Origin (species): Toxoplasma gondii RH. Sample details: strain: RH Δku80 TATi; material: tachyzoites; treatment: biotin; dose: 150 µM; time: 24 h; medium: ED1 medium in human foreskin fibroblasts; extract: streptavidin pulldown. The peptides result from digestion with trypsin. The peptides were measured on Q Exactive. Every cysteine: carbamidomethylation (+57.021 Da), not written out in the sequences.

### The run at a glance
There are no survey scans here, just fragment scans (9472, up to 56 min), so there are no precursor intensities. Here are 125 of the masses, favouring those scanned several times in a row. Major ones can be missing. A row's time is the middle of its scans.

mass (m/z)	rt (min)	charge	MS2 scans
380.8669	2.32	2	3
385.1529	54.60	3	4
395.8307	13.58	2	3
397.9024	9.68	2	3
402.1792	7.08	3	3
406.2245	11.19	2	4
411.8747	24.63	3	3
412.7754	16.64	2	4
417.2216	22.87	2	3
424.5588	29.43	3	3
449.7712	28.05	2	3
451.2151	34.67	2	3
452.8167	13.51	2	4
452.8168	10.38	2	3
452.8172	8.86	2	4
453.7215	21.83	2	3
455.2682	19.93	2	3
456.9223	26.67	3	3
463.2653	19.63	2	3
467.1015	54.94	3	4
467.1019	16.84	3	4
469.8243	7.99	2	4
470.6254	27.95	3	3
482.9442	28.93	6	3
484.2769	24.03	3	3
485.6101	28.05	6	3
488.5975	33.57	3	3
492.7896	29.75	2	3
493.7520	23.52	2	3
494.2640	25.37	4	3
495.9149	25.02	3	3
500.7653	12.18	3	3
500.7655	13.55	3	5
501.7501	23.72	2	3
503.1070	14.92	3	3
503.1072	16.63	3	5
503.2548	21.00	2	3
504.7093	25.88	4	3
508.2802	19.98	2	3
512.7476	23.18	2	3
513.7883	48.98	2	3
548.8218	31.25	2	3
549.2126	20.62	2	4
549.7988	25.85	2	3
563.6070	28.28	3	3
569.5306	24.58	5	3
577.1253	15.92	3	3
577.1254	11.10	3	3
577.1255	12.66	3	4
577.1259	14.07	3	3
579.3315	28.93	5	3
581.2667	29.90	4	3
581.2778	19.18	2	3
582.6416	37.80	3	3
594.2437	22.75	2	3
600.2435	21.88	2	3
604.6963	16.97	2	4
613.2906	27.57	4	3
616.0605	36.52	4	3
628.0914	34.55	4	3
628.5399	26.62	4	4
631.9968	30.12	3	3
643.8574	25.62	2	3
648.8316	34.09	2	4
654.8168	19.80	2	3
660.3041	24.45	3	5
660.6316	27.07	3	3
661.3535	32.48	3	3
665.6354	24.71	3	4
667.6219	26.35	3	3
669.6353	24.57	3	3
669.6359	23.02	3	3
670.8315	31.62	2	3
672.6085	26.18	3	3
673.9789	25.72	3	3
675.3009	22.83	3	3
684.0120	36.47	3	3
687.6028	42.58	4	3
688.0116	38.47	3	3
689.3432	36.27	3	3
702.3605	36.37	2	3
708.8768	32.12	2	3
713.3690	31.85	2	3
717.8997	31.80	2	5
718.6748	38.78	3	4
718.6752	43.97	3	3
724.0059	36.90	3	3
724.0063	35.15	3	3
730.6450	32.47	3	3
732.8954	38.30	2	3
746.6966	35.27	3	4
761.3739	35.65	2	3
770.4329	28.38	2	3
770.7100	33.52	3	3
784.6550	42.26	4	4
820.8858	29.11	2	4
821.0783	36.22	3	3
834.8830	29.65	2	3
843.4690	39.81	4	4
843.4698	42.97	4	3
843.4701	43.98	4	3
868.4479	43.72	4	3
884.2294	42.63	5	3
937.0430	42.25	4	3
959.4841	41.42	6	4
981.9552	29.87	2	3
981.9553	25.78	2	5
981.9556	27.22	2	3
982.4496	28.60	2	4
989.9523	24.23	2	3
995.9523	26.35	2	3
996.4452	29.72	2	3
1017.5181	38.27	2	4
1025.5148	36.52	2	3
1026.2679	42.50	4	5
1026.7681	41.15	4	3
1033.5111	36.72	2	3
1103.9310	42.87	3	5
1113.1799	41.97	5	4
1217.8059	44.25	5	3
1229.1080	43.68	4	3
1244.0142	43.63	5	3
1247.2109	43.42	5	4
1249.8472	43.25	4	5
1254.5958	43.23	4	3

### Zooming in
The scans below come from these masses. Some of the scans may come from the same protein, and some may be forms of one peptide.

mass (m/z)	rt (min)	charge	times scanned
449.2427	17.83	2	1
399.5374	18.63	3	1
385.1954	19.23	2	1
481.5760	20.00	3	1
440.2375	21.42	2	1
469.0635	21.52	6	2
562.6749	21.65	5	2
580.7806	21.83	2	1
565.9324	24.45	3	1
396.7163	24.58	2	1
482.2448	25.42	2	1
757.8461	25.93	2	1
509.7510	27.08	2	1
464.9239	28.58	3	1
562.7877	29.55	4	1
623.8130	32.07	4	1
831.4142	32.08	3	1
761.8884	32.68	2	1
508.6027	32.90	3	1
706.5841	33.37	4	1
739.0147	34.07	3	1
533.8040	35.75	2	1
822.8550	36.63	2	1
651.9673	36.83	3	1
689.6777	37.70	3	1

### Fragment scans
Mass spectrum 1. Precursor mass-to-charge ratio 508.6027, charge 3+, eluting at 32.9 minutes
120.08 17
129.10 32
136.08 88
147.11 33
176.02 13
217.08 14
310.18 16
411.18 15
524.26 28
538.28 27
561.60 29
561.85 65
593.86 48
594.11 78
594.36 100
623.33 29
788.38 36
First choice: MAHALVLSYDLYK (0.99)
From: Histone deacetylase (BN1205_068190, A0A0F7V6N9)
Peaks accounted for:
136.08: imm(Y)
788.38: y6
147.11: y1
129.10: y1-18
623.33: b6
524.26: b5
538.28: y4
310.18: y2
411.18: b4

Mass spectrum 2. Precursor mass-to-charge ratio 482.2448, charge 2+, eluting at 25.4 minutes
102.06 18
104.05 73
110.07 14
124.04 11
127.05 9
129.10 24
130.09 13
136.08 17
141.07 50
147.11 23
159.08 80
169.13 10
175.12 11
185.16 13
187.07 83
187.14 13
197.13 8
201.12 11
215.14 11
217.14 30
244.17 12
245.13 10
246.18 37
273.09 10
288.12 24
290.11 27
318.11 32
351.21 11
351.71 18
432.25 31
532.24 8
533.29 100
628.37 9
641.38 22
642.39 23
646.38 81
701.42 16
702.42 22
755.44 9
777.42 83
First choice: GEMLTGEVK (0.99)
From: Tryptophan--tRNA ligase, cytoplasmic (TGVEG_288360, B9PU09)
Peaks accounted for:
533.29: y5
187.07: b2
777.42: y7
646.38: y6
159.08: a2
104.05: imm(M)
246.18: y2
318.11: b3
432.25: y4
217.14: ML-28 internal
290.11: a3
288.12: TGE internal
129.10: y1-18
147.11: y1
102.06: imm(E)
187.14: LT-28 internal
130.09: y1-17
215.14: LT internal
245.13: ML internal
628.37: y6-18
532.24: b5
197.13: LT-18 internal

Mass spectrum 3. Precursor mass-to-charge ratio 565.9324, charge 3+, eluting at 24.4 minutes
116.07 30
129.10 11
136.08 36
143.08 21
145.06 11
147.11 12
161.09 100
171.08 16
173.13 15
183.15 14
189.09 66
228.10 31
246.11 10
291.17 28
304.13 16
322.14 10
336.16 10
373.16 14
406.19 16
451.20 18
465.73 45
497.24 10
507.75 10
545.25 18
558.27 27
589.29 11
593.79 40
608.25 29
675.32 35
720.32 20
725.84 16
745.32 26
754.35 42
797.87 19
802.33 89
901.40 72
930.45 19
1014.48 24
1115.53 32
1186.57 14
First choice: TSGTYATIVGHSDDGSK (0.99)
From: 60S ribosomal protein L8, putative (BN1205_045200, B9PU56)
Peaks accounted for:
161.09: a2
802.33: y8
901.40: y9
189.09: b2
754.35: y15^2+
593.79: y12^2+
136.08: imm(Y)
675.32: y13^2+
1115.53: y11
228.10: b3-18
608.25: y6
291.17: y3
558.27: y11^2+
1014.48: y10
797.87: y16^2+
451.20: y9^2+
304.13: GTY-18 internal
725.84: y14^2+
406.19: y4
171.08: b2-18
1186.57: y12
373.16: y7^2+
147.11: y1
129.10: y1-18
145.06: SG internal
336.16: TYA internal
322.14: GTY internal
246.11: b3
507.75: y10^2+

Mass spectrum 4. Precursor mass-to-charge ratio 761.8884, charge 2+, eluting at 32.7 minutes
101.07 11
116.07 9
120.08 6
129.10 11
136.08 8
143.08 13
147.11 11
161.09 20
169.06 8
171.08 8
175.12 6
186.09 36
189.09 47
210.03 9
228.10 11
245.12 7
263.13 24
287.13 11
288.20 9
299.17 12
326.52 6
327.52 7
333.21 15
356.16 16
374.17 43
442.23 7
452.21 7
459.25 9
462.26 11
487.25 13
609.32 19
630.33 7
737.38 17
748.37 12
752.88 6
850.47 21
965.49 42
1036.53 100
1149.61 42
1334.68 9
First choice: STGQIADIQFESVK (0.99)
From: Tryptophan--tRNA ligase, cytoplasmic (TGVEG_288360, B9PU09)
Peaks accounted for:
1036.53: y9
189.09: b2
374.17: b4
1149.61: y10
965.49: y8
186.09: GQ internal
850.47: y7
161.09: a2
609.32: y5
737.38: y6
356.16: b4-18
333.21: y3
487.25: b5
299.17: GQI internal
147.11: y1
462.26: y4
287.13: TGQ internal
228.10: b3-18
129.10: y1-18
101.07: imm(Q)
459.25: a5
1334.68: y12
171.08: b2-18
630.33: y11-18^2+
120.08: imm(F)

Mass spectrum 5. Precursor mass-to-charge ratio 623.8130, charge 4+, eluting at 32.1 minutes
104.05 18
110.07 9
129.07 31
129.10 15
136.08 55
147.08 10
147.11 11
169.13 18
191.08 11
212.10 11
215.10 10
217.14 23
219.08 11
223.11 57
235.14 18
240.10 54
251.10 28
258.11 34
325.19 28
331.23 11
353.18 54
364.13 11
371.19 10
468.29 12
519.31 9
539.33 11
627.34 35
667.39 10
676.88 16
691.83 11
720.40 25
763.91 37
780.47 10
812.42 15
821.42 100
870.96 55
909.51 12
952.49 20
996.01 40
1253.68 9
First choice: EQIMSYVDSSVTDKELQAHAIK (0.99)
From: Uncharacterized protein (BN1205_031640, B6KSD2)
Peaks accounted for:
821.42: y15^2+
223.11: SY-28 internal
870.96: y16^2+
136.08: imm(Y)
240.10: b2-18
353.18: b3-18
996.01: y18^2+
763.91: y14^2+
627.34: y11^2+
258.11: b2
251.10: SY internal
720.40: y13^2+
952.49: y17^2+
104.05: imm(M)
676.88: y12^2+
129.10: y1-18
812.42: y15-18^2+
909.51: y8
468.29: y4
219.08: MS internal
147.11: y1
331.23: y3
191.08: MS-28 internal
539.33: y5
780.47: y7
371.19: b3
215.10: VD internal
667.39: y6
1253.68: y11
110.07: imm(H)
519.31: y9^2+

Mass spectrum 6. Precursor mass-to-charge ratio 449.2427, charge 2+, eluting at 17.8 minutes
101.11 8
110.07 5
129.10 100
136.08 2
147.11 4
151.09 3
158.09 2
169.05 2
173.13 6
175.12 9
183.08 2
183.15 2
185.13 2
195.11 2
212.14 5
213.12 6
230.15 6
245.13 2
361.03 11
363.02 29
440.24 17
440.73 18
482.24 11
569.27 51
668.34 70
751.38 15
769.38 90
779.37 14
First choice: KTVSGYSR (0.99)
From: 60S ribosomal protein L8, putative (BN1205_045200, B9PU56)
Peaks accounted for:
769.38: y7
668.34: y6
569.27: y5
440.73: prec-17^2+
440.24: prec-18^2+
751.38: y7-18
482.24: y4
175.12: y1
101.11: a1
230.15: b2
213.12: b2-17
212.14: b2-18
245.13: y2-17
158.09: y1-17
136.08: imm(Y)

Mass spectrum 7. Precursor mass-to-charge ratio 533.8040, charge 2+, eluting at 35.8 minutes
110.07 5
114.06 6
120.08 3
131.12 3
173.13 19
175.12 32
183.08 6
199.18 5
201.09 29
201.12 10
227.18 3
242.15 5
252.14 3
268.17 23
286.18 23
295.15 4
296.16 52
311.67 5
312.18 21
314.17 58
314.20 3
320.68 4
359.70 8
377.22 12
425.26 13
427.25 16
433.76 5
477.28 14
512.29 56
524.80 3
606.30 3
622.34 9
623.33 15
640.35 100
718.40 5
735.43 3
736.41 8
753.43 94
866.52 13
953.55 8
First choice: [Acetyl]-ASLLQSLHR (0.99)
From: Uncharacterized protein (BN1205_031640, B6KSD2)
Peaks accounted for:
640.35: y5
753.43: y6
314.17: b3
512.29: y4
296.16: b3-18
175.12: y1
201.09: b2
286.18: a3
312.18: y2
173.13: SL-28 internal
427.25: b4
623.33: y5-17
477.28: y8^2+
866.52: y7
425.26: y3
377.22: y6^2+
201.12: SL internal
622.34: y5-18
736.41: y6-17
953.55: y8
183.08: b2-18
114.06: b1
242.15: LQ internal
433.76: y7^2+
199.18: LL-28 internal
311.67: y5-18^2+
110.07: imm(H)
320.68: y5^2+
295.15: y2-17
227.18: LL internal
524.80: prec-18^2+
314.20: SLL internal
735.43: y6-18

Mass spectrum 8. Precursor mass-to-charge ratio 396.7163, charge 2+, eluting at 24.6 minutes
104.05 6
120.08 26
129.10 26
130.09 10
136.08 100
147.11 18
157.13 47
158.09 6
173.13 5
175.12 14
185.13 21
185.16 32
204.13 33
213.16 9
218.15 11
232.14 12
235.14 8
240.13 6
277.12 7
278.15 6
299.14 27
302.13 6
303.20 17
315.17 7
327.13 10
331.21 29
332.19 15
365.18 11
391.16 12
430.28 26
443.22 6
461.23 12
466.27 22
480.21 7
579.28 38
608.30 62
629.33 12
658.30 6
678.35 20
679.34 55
First choice: LAFENAK (0.99)
From: Tryptophan--tRNA ligase, cytoplasmic (TGVEG_288360, B9PU09)
Peaks accounted for:
608.30: y5
679.34: y6
157.13: a2
120.08: imm(F)
129.10: y1-18
185.13: b2
147.11: y1
332.19: y3
391.16: FEN internal
461.23: b4
218.15: y2
130.09: y1-17
315.17: y3-17
443.22: b4-18

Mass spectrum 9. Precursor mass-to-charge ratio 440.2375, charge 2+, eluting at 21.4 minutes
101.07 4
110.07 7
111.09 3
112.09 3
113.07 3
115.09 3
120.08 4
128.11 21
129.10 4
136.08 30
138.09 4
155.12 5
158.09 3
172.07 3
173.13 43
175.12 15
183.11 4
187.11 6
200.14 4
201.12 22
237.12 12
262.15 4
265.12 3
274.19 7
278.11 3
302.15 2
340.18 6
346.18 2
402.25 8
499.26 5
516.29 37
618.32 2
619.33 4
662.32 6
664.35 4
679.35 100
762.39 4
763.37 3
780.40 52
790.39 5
First choice: VTYNQVR (0.99)
From: Tryptophan--tRNA ligase, cytoplasmic (TGVEG_288360, B9PU09)
Peaks accounted for:
679.35: y5
780.40: y6
173.13: a2
516.29: y4
136.08: imm(Y)
201.12: b2
175.12: y1
237.12: TY-28 internal
402.25: y3
274.19: y2
340.18: y5^2+
662.32: y5-17
499.26: y4-17
762.39: y6-18
183.11: b2-18
101.07: imm(Q)
278.11: YN internal
265.12: TY internal
158.09: y1-17
763.37: y6-17
112.09: imm(R-17)
346.18: b3-18

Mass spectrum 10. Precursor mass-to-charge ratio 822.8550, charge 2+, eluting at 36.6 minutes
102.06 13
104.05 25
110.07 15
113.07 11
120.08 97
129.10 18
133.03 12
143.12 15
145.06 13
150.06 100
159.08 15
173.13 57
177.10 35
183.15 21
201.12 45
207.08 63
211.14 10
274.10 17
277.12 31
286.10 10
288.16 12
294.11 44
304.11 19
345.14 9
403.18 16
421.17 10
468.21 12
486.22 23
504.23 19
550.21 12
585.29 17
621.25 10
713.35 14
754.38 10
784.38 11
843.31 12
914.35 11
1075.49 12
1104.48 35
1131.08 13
First choice: TVSTDVGAATGDFESGM (0.99)
From: Uncharacterized protein (BN1205_031640, B6KSD2)
Peaks accounted for:
150.06: y1
120.08: imm(F)
207.08: y2
173.13: a2
201.12: b2
294.11: y3
277.12: FE internal
104.05: imm(M)
486.22: b5-18
504.23: b5
304.11: STD internal
585.29: b6-18
403.18: VSTD internal
159.08: TG internal
713.35: b8-18
102.06: imm(E)
145.06: SG internal
843.31: y8
288.16: b3
1075.49: b12
784.38: b9-18
914.35: y9
421.17: TGDF internal
286.10: STD-18 internal
345.14: ATGD internal

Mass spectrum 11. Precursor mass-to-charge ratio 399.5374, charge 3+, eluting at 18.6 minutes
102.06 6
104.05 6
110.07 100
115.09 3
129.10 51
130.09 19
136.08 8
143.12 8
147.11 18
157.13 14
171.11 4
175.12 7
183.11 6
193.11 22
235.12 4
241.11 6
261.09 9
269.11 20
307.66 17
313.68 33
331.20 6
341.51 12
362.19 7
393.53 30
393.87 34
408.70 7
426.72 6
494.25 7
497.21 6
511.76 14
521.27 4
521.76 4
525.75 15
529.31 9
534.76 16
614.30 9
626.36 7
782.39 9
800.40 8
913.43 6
First choice: HMEVYRPHK (0.75) or anything else (0.25)
From: Histone deacetylase (BN1205_068190, A0A0F7V6N9), if the peptide is right
Peaks accounted for:
110.07: imm(H)
129.10: y1-18
393.87: prec-17^3+
393.53: prec-18^3+
269.11: b2
130.09: y1-17
147.11: y1
525.75: b8^2+
261.09: ME internal
136.08: imm(Y)
408.70: b6^2+
913.43: b7
102.06: imm(E)
241.11: a2
497.21: b4
104.05: imm(M)
521.76: y8-17^2+
235.12: PH internal
521.27: y8-18^2+

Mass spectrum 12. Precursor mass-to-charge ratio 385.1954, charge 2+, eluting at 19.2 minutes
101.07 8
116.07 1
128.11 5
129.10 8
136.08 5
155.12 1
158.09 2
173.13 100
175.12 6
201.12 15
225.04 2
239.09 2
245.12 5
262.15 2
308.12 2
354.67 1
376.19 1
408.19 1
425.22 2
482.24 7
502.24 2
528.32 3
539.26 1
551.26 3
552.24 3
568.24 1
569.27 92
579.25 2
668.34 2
Against scan 6, the neutral mass is about 128.09 Da lighter. The peaks in common include scan 6's y1, y4, y5 and y6.
First choice: TVSGYSR (0.99)
From: 60S ribosomal protein L8, putative (BN1205_045200, B9PU56)
Peaks accounted for:
173.13: a2
569.27: y5
201.12: b2
482.24: y4
175.12: y1
245.12: y2-17
136.08: imm(Y)
551.26: y5-18
552.24: y5-17
425.22: y3
158.09: y1-17
308.12: SGY internal
668.34: y6
262.15: y2
376.19: prec-18^2+
408.19: y3-17

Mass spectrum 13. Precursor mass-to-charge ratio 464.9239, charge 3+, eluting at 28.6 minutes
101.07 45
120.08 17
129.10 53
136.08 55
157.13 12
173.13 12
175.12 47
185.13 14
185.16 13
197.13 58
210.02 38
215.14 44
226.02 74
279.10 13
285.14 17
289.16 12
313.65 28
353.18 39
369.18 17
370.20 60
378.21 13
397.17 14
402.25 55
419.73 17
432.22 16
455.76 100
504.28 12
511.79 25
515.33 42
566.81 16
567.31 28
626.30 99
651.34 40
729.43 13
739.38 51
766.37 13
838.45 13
First choice: ELQALVLGHQER (0.99)
From: Tryptophan--tRNA ligase, cytoplasmic (TGVEG_288360, B9PU09)
Peaks accounted for:
626.30: y5
370.20: y6^2+
739.38: y6
175.12: y1
101.07: imm(Q)
215.14: a2
353.18: b3-18
567.31: y10-17^2+
313.65: y5^2+
511.79: y9^2+
285.14: y4^2+
419.73: y7^2+
566.81: y10-18^2+
432.22: y3
185.13: AL internal
838.45: y7
157.13: AL-28 internal

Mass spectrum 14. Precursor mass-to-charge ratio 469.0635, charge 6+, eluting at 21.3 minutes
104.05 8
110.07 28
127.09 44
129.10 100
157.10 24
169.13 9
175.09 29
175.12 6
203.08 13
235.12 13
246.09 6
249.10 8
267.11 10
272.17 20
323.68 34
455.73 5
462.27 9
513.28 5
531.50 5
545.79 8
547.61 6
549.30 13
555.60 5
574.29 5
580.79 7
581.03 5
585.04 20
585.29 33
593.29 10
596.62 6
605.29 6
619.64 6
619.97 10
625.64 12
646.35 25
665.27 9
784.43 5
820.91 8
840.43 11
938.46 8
First choice: GVAMNPVEHPHGGGNHQHIGHPSTVSR (0.90)
From: 60S ribosomal protein L8, putative (BN1205_045200, B9PU56)
Peaks accounted for:
129.10: a2
323.68: y6^2+
585.29: b11^2+
175.09: AM-28 internal
110.07: imm(H)
646.35: y6
157.10: b2
203.08: AM internal
549.30: y5
235.12: HP internal
625.64: y18^3+
840.43: y8
267.11: EH internal
593.29: y17^3+
462.27: y4
249.10: EH-18 internal
545.79: y10^2+
820.91: y16^2+
104.05: imm(M)
605.29: b12-17^2+
175.12: y1
246.09: MN internal
547.61: y16^3+

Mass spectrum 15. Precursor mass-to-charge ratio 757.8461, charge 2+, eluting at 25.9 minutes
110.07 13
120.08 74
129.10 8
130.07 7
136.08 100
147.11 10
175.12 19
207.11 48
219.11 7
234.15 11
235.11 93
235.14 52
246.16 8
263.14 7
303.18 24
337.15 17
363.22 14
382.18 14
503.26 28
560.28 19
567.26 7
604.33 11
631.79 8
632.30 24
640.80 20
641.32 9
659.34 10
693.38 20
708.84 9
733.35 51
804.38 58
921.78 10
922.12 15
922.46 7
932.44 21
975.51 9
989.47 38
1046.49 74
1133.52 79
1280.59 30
First choice: YAFSGGQATEAEQR (0.99)
From: Tryptophan--tRNA ligase, cytoplasmic (TGVEG_288360, B9PU09)
Peaks accounted for:
136.08: imm(Y)
235.11: b2
1133.52: y11
120.08: imm(F)
1046.49: y10
804.38: y7
733.35: y6
207.11: a2
989.47: y9
1280.59: y12
503.26: y4
632.30: y5
303.18: y2
932.44: y8
640.80: y12^2+
175.12: y1
382.18: b3
631.79: y12-18^2+
219.11: AF internal
567.26: y11^2+

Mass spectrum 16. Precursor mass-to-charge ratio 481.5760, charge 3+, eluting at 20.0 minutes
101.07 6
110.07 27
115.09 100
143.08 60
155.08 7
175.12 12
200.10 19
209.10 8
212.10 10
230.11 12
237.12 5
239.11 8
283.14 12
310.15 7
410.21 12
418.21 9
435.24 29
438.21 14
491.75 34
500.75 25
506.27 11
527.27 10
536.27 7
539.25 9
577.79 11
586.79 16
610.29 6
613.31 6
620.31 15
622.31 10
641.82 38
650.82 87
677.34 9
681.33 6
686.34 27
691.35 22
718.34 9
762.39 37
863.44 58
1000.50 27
First choice: AAGATAHTAANAPYR (0.99)
From: Histone deacetylase (BN1205_068190, A0A0F7V6N9)
Peaks accounted for:
115.09: a2
650.82: y13^2+
143.08: b2
863.44: y8
641.82: y13-18^2+
762.39: y7
491.75: y9-18^2+
435.24: y3
1000.50: y9
110.07: imm(H)
686.34: y14^2+
500.75: y9^2+
691.35: y6
200.10: b3
586.79: y11^2+
620.31: y5
230.11: GAT internal
283.14: NAP internal
175.12: y1
577.79: y11-18^2+
506.27: y4
622.31: y12^2+
212.10: GAT-18 internal
527.27: y10-18^2+
418.21: y3-17
677.34: y14-18^2+
209.10: AH internal
239.11: HT internal
310.15: TAH internal
536.27: y10^2+
613.31: y12-18^2+
681.33: b8

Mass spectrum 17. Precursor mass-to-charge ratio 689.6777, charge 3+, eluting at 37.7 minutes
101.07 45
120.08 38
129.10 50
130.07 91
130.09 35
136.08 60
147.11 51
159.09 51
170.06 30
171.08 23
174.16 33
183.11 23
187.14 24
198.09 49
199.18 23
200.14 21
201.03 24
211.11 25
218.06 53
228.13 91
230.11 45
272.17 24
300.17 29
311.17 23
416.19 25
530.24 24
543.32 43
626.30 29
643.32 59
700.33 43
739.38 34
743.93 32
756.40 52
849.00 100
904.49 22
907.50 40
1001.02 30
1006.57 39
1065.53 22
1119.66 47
First choice: unassigned

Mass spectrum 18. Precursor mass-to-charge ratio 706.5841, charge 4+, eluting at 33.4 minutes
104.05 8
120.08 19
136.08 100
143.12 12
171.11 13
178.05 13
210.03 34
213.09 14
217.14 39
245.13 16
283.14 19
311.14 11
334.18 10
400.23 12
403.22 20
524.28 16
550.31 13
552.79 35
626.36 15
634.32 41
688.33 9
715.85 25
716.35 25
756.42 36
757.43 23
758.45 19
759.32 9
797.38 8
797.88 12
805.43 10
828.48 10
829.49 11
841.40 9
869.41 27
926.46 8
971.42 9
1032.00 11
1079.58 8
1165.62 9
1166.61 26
First choice: VAYFYDPDIGSYYYGPGHPMKPQR with an M+2 precursor (0.99)
From: Histone deacetylase (BN1205_068190, A0A0F7V6N9)
Peaks accounted for:
136.08: imm(Y)
634.32: y11^2+
756.42: y6
552.79: y10^2+
869.41: y15^2+
716.35: y12^2+ 13C
715.85: y12^2+
283.14: YF-28 internal
120.08: imm(F)
524.28: y9^2+
213.09: DP internal
171.11: b2
143.12: a2
797.88: y13^2+ 13C
400.23: y3
1032.00: y18^2+
311.14: YF internal
334.18: b3
688.33: y18^3+
971.42: b8
797.38: y13^2+
104.05: imm(M)

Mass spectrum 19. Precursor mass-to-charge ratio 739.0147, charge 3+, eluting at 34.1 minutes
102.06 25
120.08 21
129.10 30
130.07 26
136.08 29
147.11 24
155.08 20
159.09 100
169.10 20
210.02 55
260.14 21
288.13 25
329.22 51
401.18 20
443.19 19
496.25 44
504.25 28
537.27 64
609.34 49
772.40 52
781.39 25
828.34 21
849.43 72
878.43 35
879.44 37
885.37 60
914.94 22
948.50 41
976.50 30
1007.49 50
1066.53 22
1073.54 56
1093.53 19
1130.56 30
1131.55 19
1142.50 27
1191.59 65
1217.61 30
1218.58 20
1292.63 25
First choice: REDGPGSEGLSGPGFYLYTGR (0.99)
From: Tryptophan--tRNA ligase, cytoplasmic (TGVEG_288360, B9PU09)
Peaks accounted for:
537.27: y9^2+
885.37: b9
1073.54: y9
772.40: y6
609.34: y5
496.25: y4
1130.56: y10
136.08: imm(Y)
1142.50: b12
102.06: imm(E)
828.34: b8
120.08: imm(F)
155.08: GP internal
401.18: b3
443.19: b9^2+

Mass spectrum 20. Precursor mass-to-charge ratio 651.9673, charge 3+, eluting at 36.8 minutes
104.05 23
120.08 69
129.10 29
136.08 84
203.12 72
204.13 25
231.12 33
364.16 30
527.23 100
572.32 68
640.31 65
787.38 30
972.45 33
First choice: MVAVEGMYTGQFIYCGK (0.90)
From: 60S ribosomal protein L8, putative (BN1205_045200, B9PU56)
Peaks accounted for:
527.23: y4
136.08: imm(Y)
203.12: a2
120.08: imm(F)
640.31: y5
972.45: y8
231.12: b2
787.38: y6
364.16: y3
129.10: y1-18
204.13: y2
104.05: imm(M)

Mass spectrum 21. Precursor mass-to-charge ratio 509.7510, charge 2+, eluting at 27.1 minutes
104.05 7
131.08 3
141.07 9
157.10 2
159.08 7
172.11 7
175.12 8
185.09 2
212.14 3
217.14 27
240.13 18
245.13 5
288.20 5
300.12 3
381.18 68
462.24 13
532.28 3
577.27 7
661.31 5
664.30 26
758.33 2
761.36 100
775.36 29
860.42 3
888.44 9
First choice: GTVPSDWTR (0.99)
From: Uncharacterized protein (BN1205_031640, B6KSD2)
Peaks accounted for:
761.36: y6
381.18: y6^2+
664.30: y5
240.13: b3-18
462.24: y3
141.07: b2-18
175.12: y1
577.27: y4
159.08: b2
860.42: y7
131.08: a2
300.12: PSD internal
157.10: PS-28 internal
185.09: PS internal

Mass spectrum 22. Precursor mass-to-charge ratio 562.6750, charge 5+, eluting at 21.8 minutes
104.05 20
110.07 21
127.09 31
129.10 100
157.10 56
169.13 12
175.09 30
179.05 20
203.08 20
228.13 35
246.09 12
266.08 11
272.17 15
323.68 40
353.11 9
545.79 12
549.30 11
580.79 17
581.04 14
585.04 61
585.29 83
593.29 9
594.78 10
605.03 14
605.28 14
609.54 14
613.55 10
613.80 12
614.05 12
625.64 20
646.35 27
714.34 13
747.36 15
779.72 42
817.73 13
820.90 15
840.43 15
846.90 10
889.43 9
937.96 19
Same neutral mass as scan 14, in a different charge state. Recurring here: that scan's y5, y6, y6^2+, y8, y10^2+, y16^2+, y17^3+ and y18^3+.
First choice: GVAMNPVEHPHGGGNHQHIGHPSTVSR (0.99)
From: 60S ribosomal protein L8, putative (BN1205_045200, B9PU56)
Peaks accounted for:
129.10: a2
157.10: b2
779.72: y22^3+
323.68: y6^2+
228.13: b3
175.09: AM-28 internal
646.35: y6
110.07: imm(H)
104.05: imm(M)
625.64: y18^3+
203.08: AM internal
937.96: y18^2+
820.90: y16^2+
747.36: y21^3+
840.43: y8
605.28: b12-17^2+
817.73: y23^3+
714.34: y20^3+
246.09: MN internal
545.79: y10^2+
549.30: y5
593.29: y17^3+
889.43: y17^2+

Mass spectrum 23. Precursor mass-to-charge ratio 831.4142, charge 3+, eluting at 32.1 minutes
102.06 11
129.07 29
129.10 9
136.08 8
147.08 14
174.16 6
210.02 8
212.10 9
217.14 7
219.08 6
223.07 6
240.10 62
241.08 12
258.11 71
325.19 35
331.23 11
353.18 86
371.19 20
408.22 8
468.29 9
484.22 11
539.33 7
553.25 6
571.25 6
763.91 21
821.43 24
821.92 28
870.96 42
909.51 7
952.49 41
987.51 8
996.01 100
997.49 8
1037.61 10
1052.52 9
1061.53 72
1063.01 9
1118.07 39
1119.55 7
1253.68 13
Same neutral mass as scan 5, at another charge and at about the same time. Shared peaks include scan 5's y5, y8, y11, y14^2+, y15^2+, y16^2+, y17^2+ and y18^2+.
First choice: EQIMSYVDSSVTDKELQAHAIK (0.99)
From: Uncharacterized protein (BN1205_031640, B6KSD2)
Peaks accounted for:
996.01: y18^2+
353.18: b3-18
1061.53: y19^2+
258.11: b2
240.10: b2-18
870.96: y16^2+
952.49: y17^2+
1118.07: y20^2+
821.92: y15^2+ 13C
821.43: y15^2+
763.91: y14^2+
371.19: b3
1253.68: y11
241.08: b2-17
102.06: a1
331.23: y3
484.22: b4-18
1037.61: y9
1052.52: y19-18^2+
468.29: y4
129.10: y1-18
136.08: imm(Y)
539.33: y5
909.51: y8
571.25: b5-18
219.08: MS internal

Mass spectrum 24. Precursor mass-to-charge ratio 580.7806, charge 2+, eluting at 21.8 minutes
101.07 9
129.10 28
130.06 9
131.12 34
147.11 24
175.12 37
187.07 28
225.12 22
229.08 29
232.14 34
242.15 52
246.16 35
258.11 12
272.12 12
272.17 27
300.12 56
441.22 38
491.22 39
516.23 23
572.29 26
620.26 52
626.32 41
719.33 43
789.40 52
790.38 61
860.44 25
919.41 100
First choice: LQEAVESGDGR (0.99)
From: Uncharacterized protein (BN1205_067730, B9Q832)
Peaks accounted for:
919.41: y9
242.15: b2
620.26: y6
719.33: y7
491.22: y5
175.12: y1
232.14: y2
225.12: b2-17
258.11: QE internal
101.07: imm(Q)

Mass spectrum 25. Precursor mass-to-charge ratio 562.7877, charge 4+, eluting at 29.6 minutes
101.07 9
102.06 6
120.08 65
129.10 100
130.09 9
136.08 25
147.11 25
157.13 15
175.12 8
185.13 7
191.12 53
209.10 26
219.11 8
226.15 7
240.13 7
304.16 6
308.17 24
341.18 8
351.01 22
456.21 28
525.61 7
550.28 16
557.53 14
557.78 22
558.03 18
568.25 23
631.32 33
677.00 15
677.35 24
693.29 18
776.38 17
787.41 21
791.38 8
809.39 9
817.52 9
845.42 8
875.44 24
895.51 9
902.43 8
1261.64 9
First choice: unknown

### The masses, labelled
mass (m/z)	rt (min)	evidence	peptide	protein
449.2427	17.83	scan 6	KTVSGYSR	60S ribosomal protein L8, putative (B9PU56)
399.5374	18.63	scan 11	HMEVYRPHK (uncertain)	Histone deacetylase (A0A0F7V6N9), if the peptide is right
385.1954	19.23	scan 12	TVSGYSR	60S ribosomal protein L8, putative (B9PU56)
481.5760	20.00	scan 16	AAGATAHTAANAPYR	Histone deacetylase (A0A0F7V6N9)
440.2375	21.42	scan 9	VTYNQVR	Tryptophan--tRNA ligase, cytoplasmic (B9PU09)
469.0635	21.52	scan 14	GVAMNPVEHPHGGGNHQHIGHPSTVSR	60S ribosomal protein L8, putative (B9PU56)
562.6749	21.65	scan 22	GVAMNPVEHPHGGGNHQHIGHPSTVSR	60S ribosomal protein L8, putative (B9PU56)
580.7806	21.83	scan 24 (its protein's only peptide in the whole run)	LQEAVESGDGR	Uncharacterized protein (B9Q832) (rests on one peptide)
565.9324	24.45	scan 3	TSGTYATIVGHSDDGSK	60S ribosomal protein L8, putative (B9PU56)
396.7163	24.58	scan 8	LAFENAK	Tryptophan--tRNA ligase, cytoplasmic (B9PU09)
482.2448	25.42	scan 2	GEMLTGEVK	Tryptophan--tRNA ligase, cytoplasmic (B9PU09)
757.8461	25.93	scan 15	YAFSGGQATEAEQR	Tryptophan--tRNA ligase, cytoplasmic (B9PU09)
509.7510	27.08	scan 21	GTVPSDWTR	Uncharacterized protein (B6KSD2)
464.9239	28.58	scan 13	ELQALVLGHQER	Tryptophan--tRNA ligase, cytoplasmic (B9PU09)
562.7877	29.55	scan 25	not assigned	-
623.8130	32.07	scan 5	EQIMSYVDSSVTDKELQAHAIK	Uncharacterized protein (B6KSD2)
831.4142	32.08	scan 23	EQIMSYVDSSVTDKELQAHAIK	Uncharacterized protein (B6KSD2)
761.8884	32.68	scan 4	STGQIADIQFESVK	Tryptophan--tRNA ligase, cytoplasmic (B9PU09)
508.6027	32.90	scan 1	MAHALVLSYDLYK	Histone deacetylase (A0A0F7V6N9)
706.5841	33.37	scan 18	VAYFYDPDIGSYYYGPGHPMKPQR with an M+2 precursor	Histone deacetylase (A0A0F7V6N9)
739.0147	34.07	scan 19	REDGPGSEGLSGPGFYLYTGR	Tryptophan--tRNA ligase, cytoplasmic (B9PU09)
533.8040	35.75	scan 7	[Acetyl]-ASLLQSLHR	Uncharacterized protein (B6KSD2)
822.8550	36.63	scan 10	TVSTDVGAATGDFESGM	Uncharacterized protein (B6KSD2)
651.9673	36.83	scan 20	MVAVEGMYTGQFIYCGK	60S ribosomal protein L8, putative (B9PU56)
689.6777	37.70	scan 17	not assigned	-

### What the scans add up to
- Scans 1, 16 and 18: 3 peptides of Histone deacetylase (BN1205_068190, A0A0F7V6N9). These scans cover residues 10-33, 36-48 and 415-429 of its 451 residues. Scan 11 may belong here too.
- Scans 2, 4, 8, 9, 13, 15 and 19: 7 peptides of Tryptophan--tRNA ligase, cytoplasmic (TGVEG_288360, B9PU09). These scans cover residues 209-222, 360-380, 433-439, 474-480, 591-604, 639-647 and 653-664 of its 689 residues.
- Scans 3, 6, 12, 14, 20 and 22: 5 peptides of 60S ribosomal protein L8, putative (BN1205_045200, B9PU56). These scans cover residues 76-92, 129-145, 156-163 and 201-227 of its 260 residues.
- Scans 5, 7, 10, 21 and 23: 4 peptides of Uncharacterized protein (BN1205_031640, B6KSD2). These scans cover residues 2-10, 47-77 and 96-112 of its 112 residues.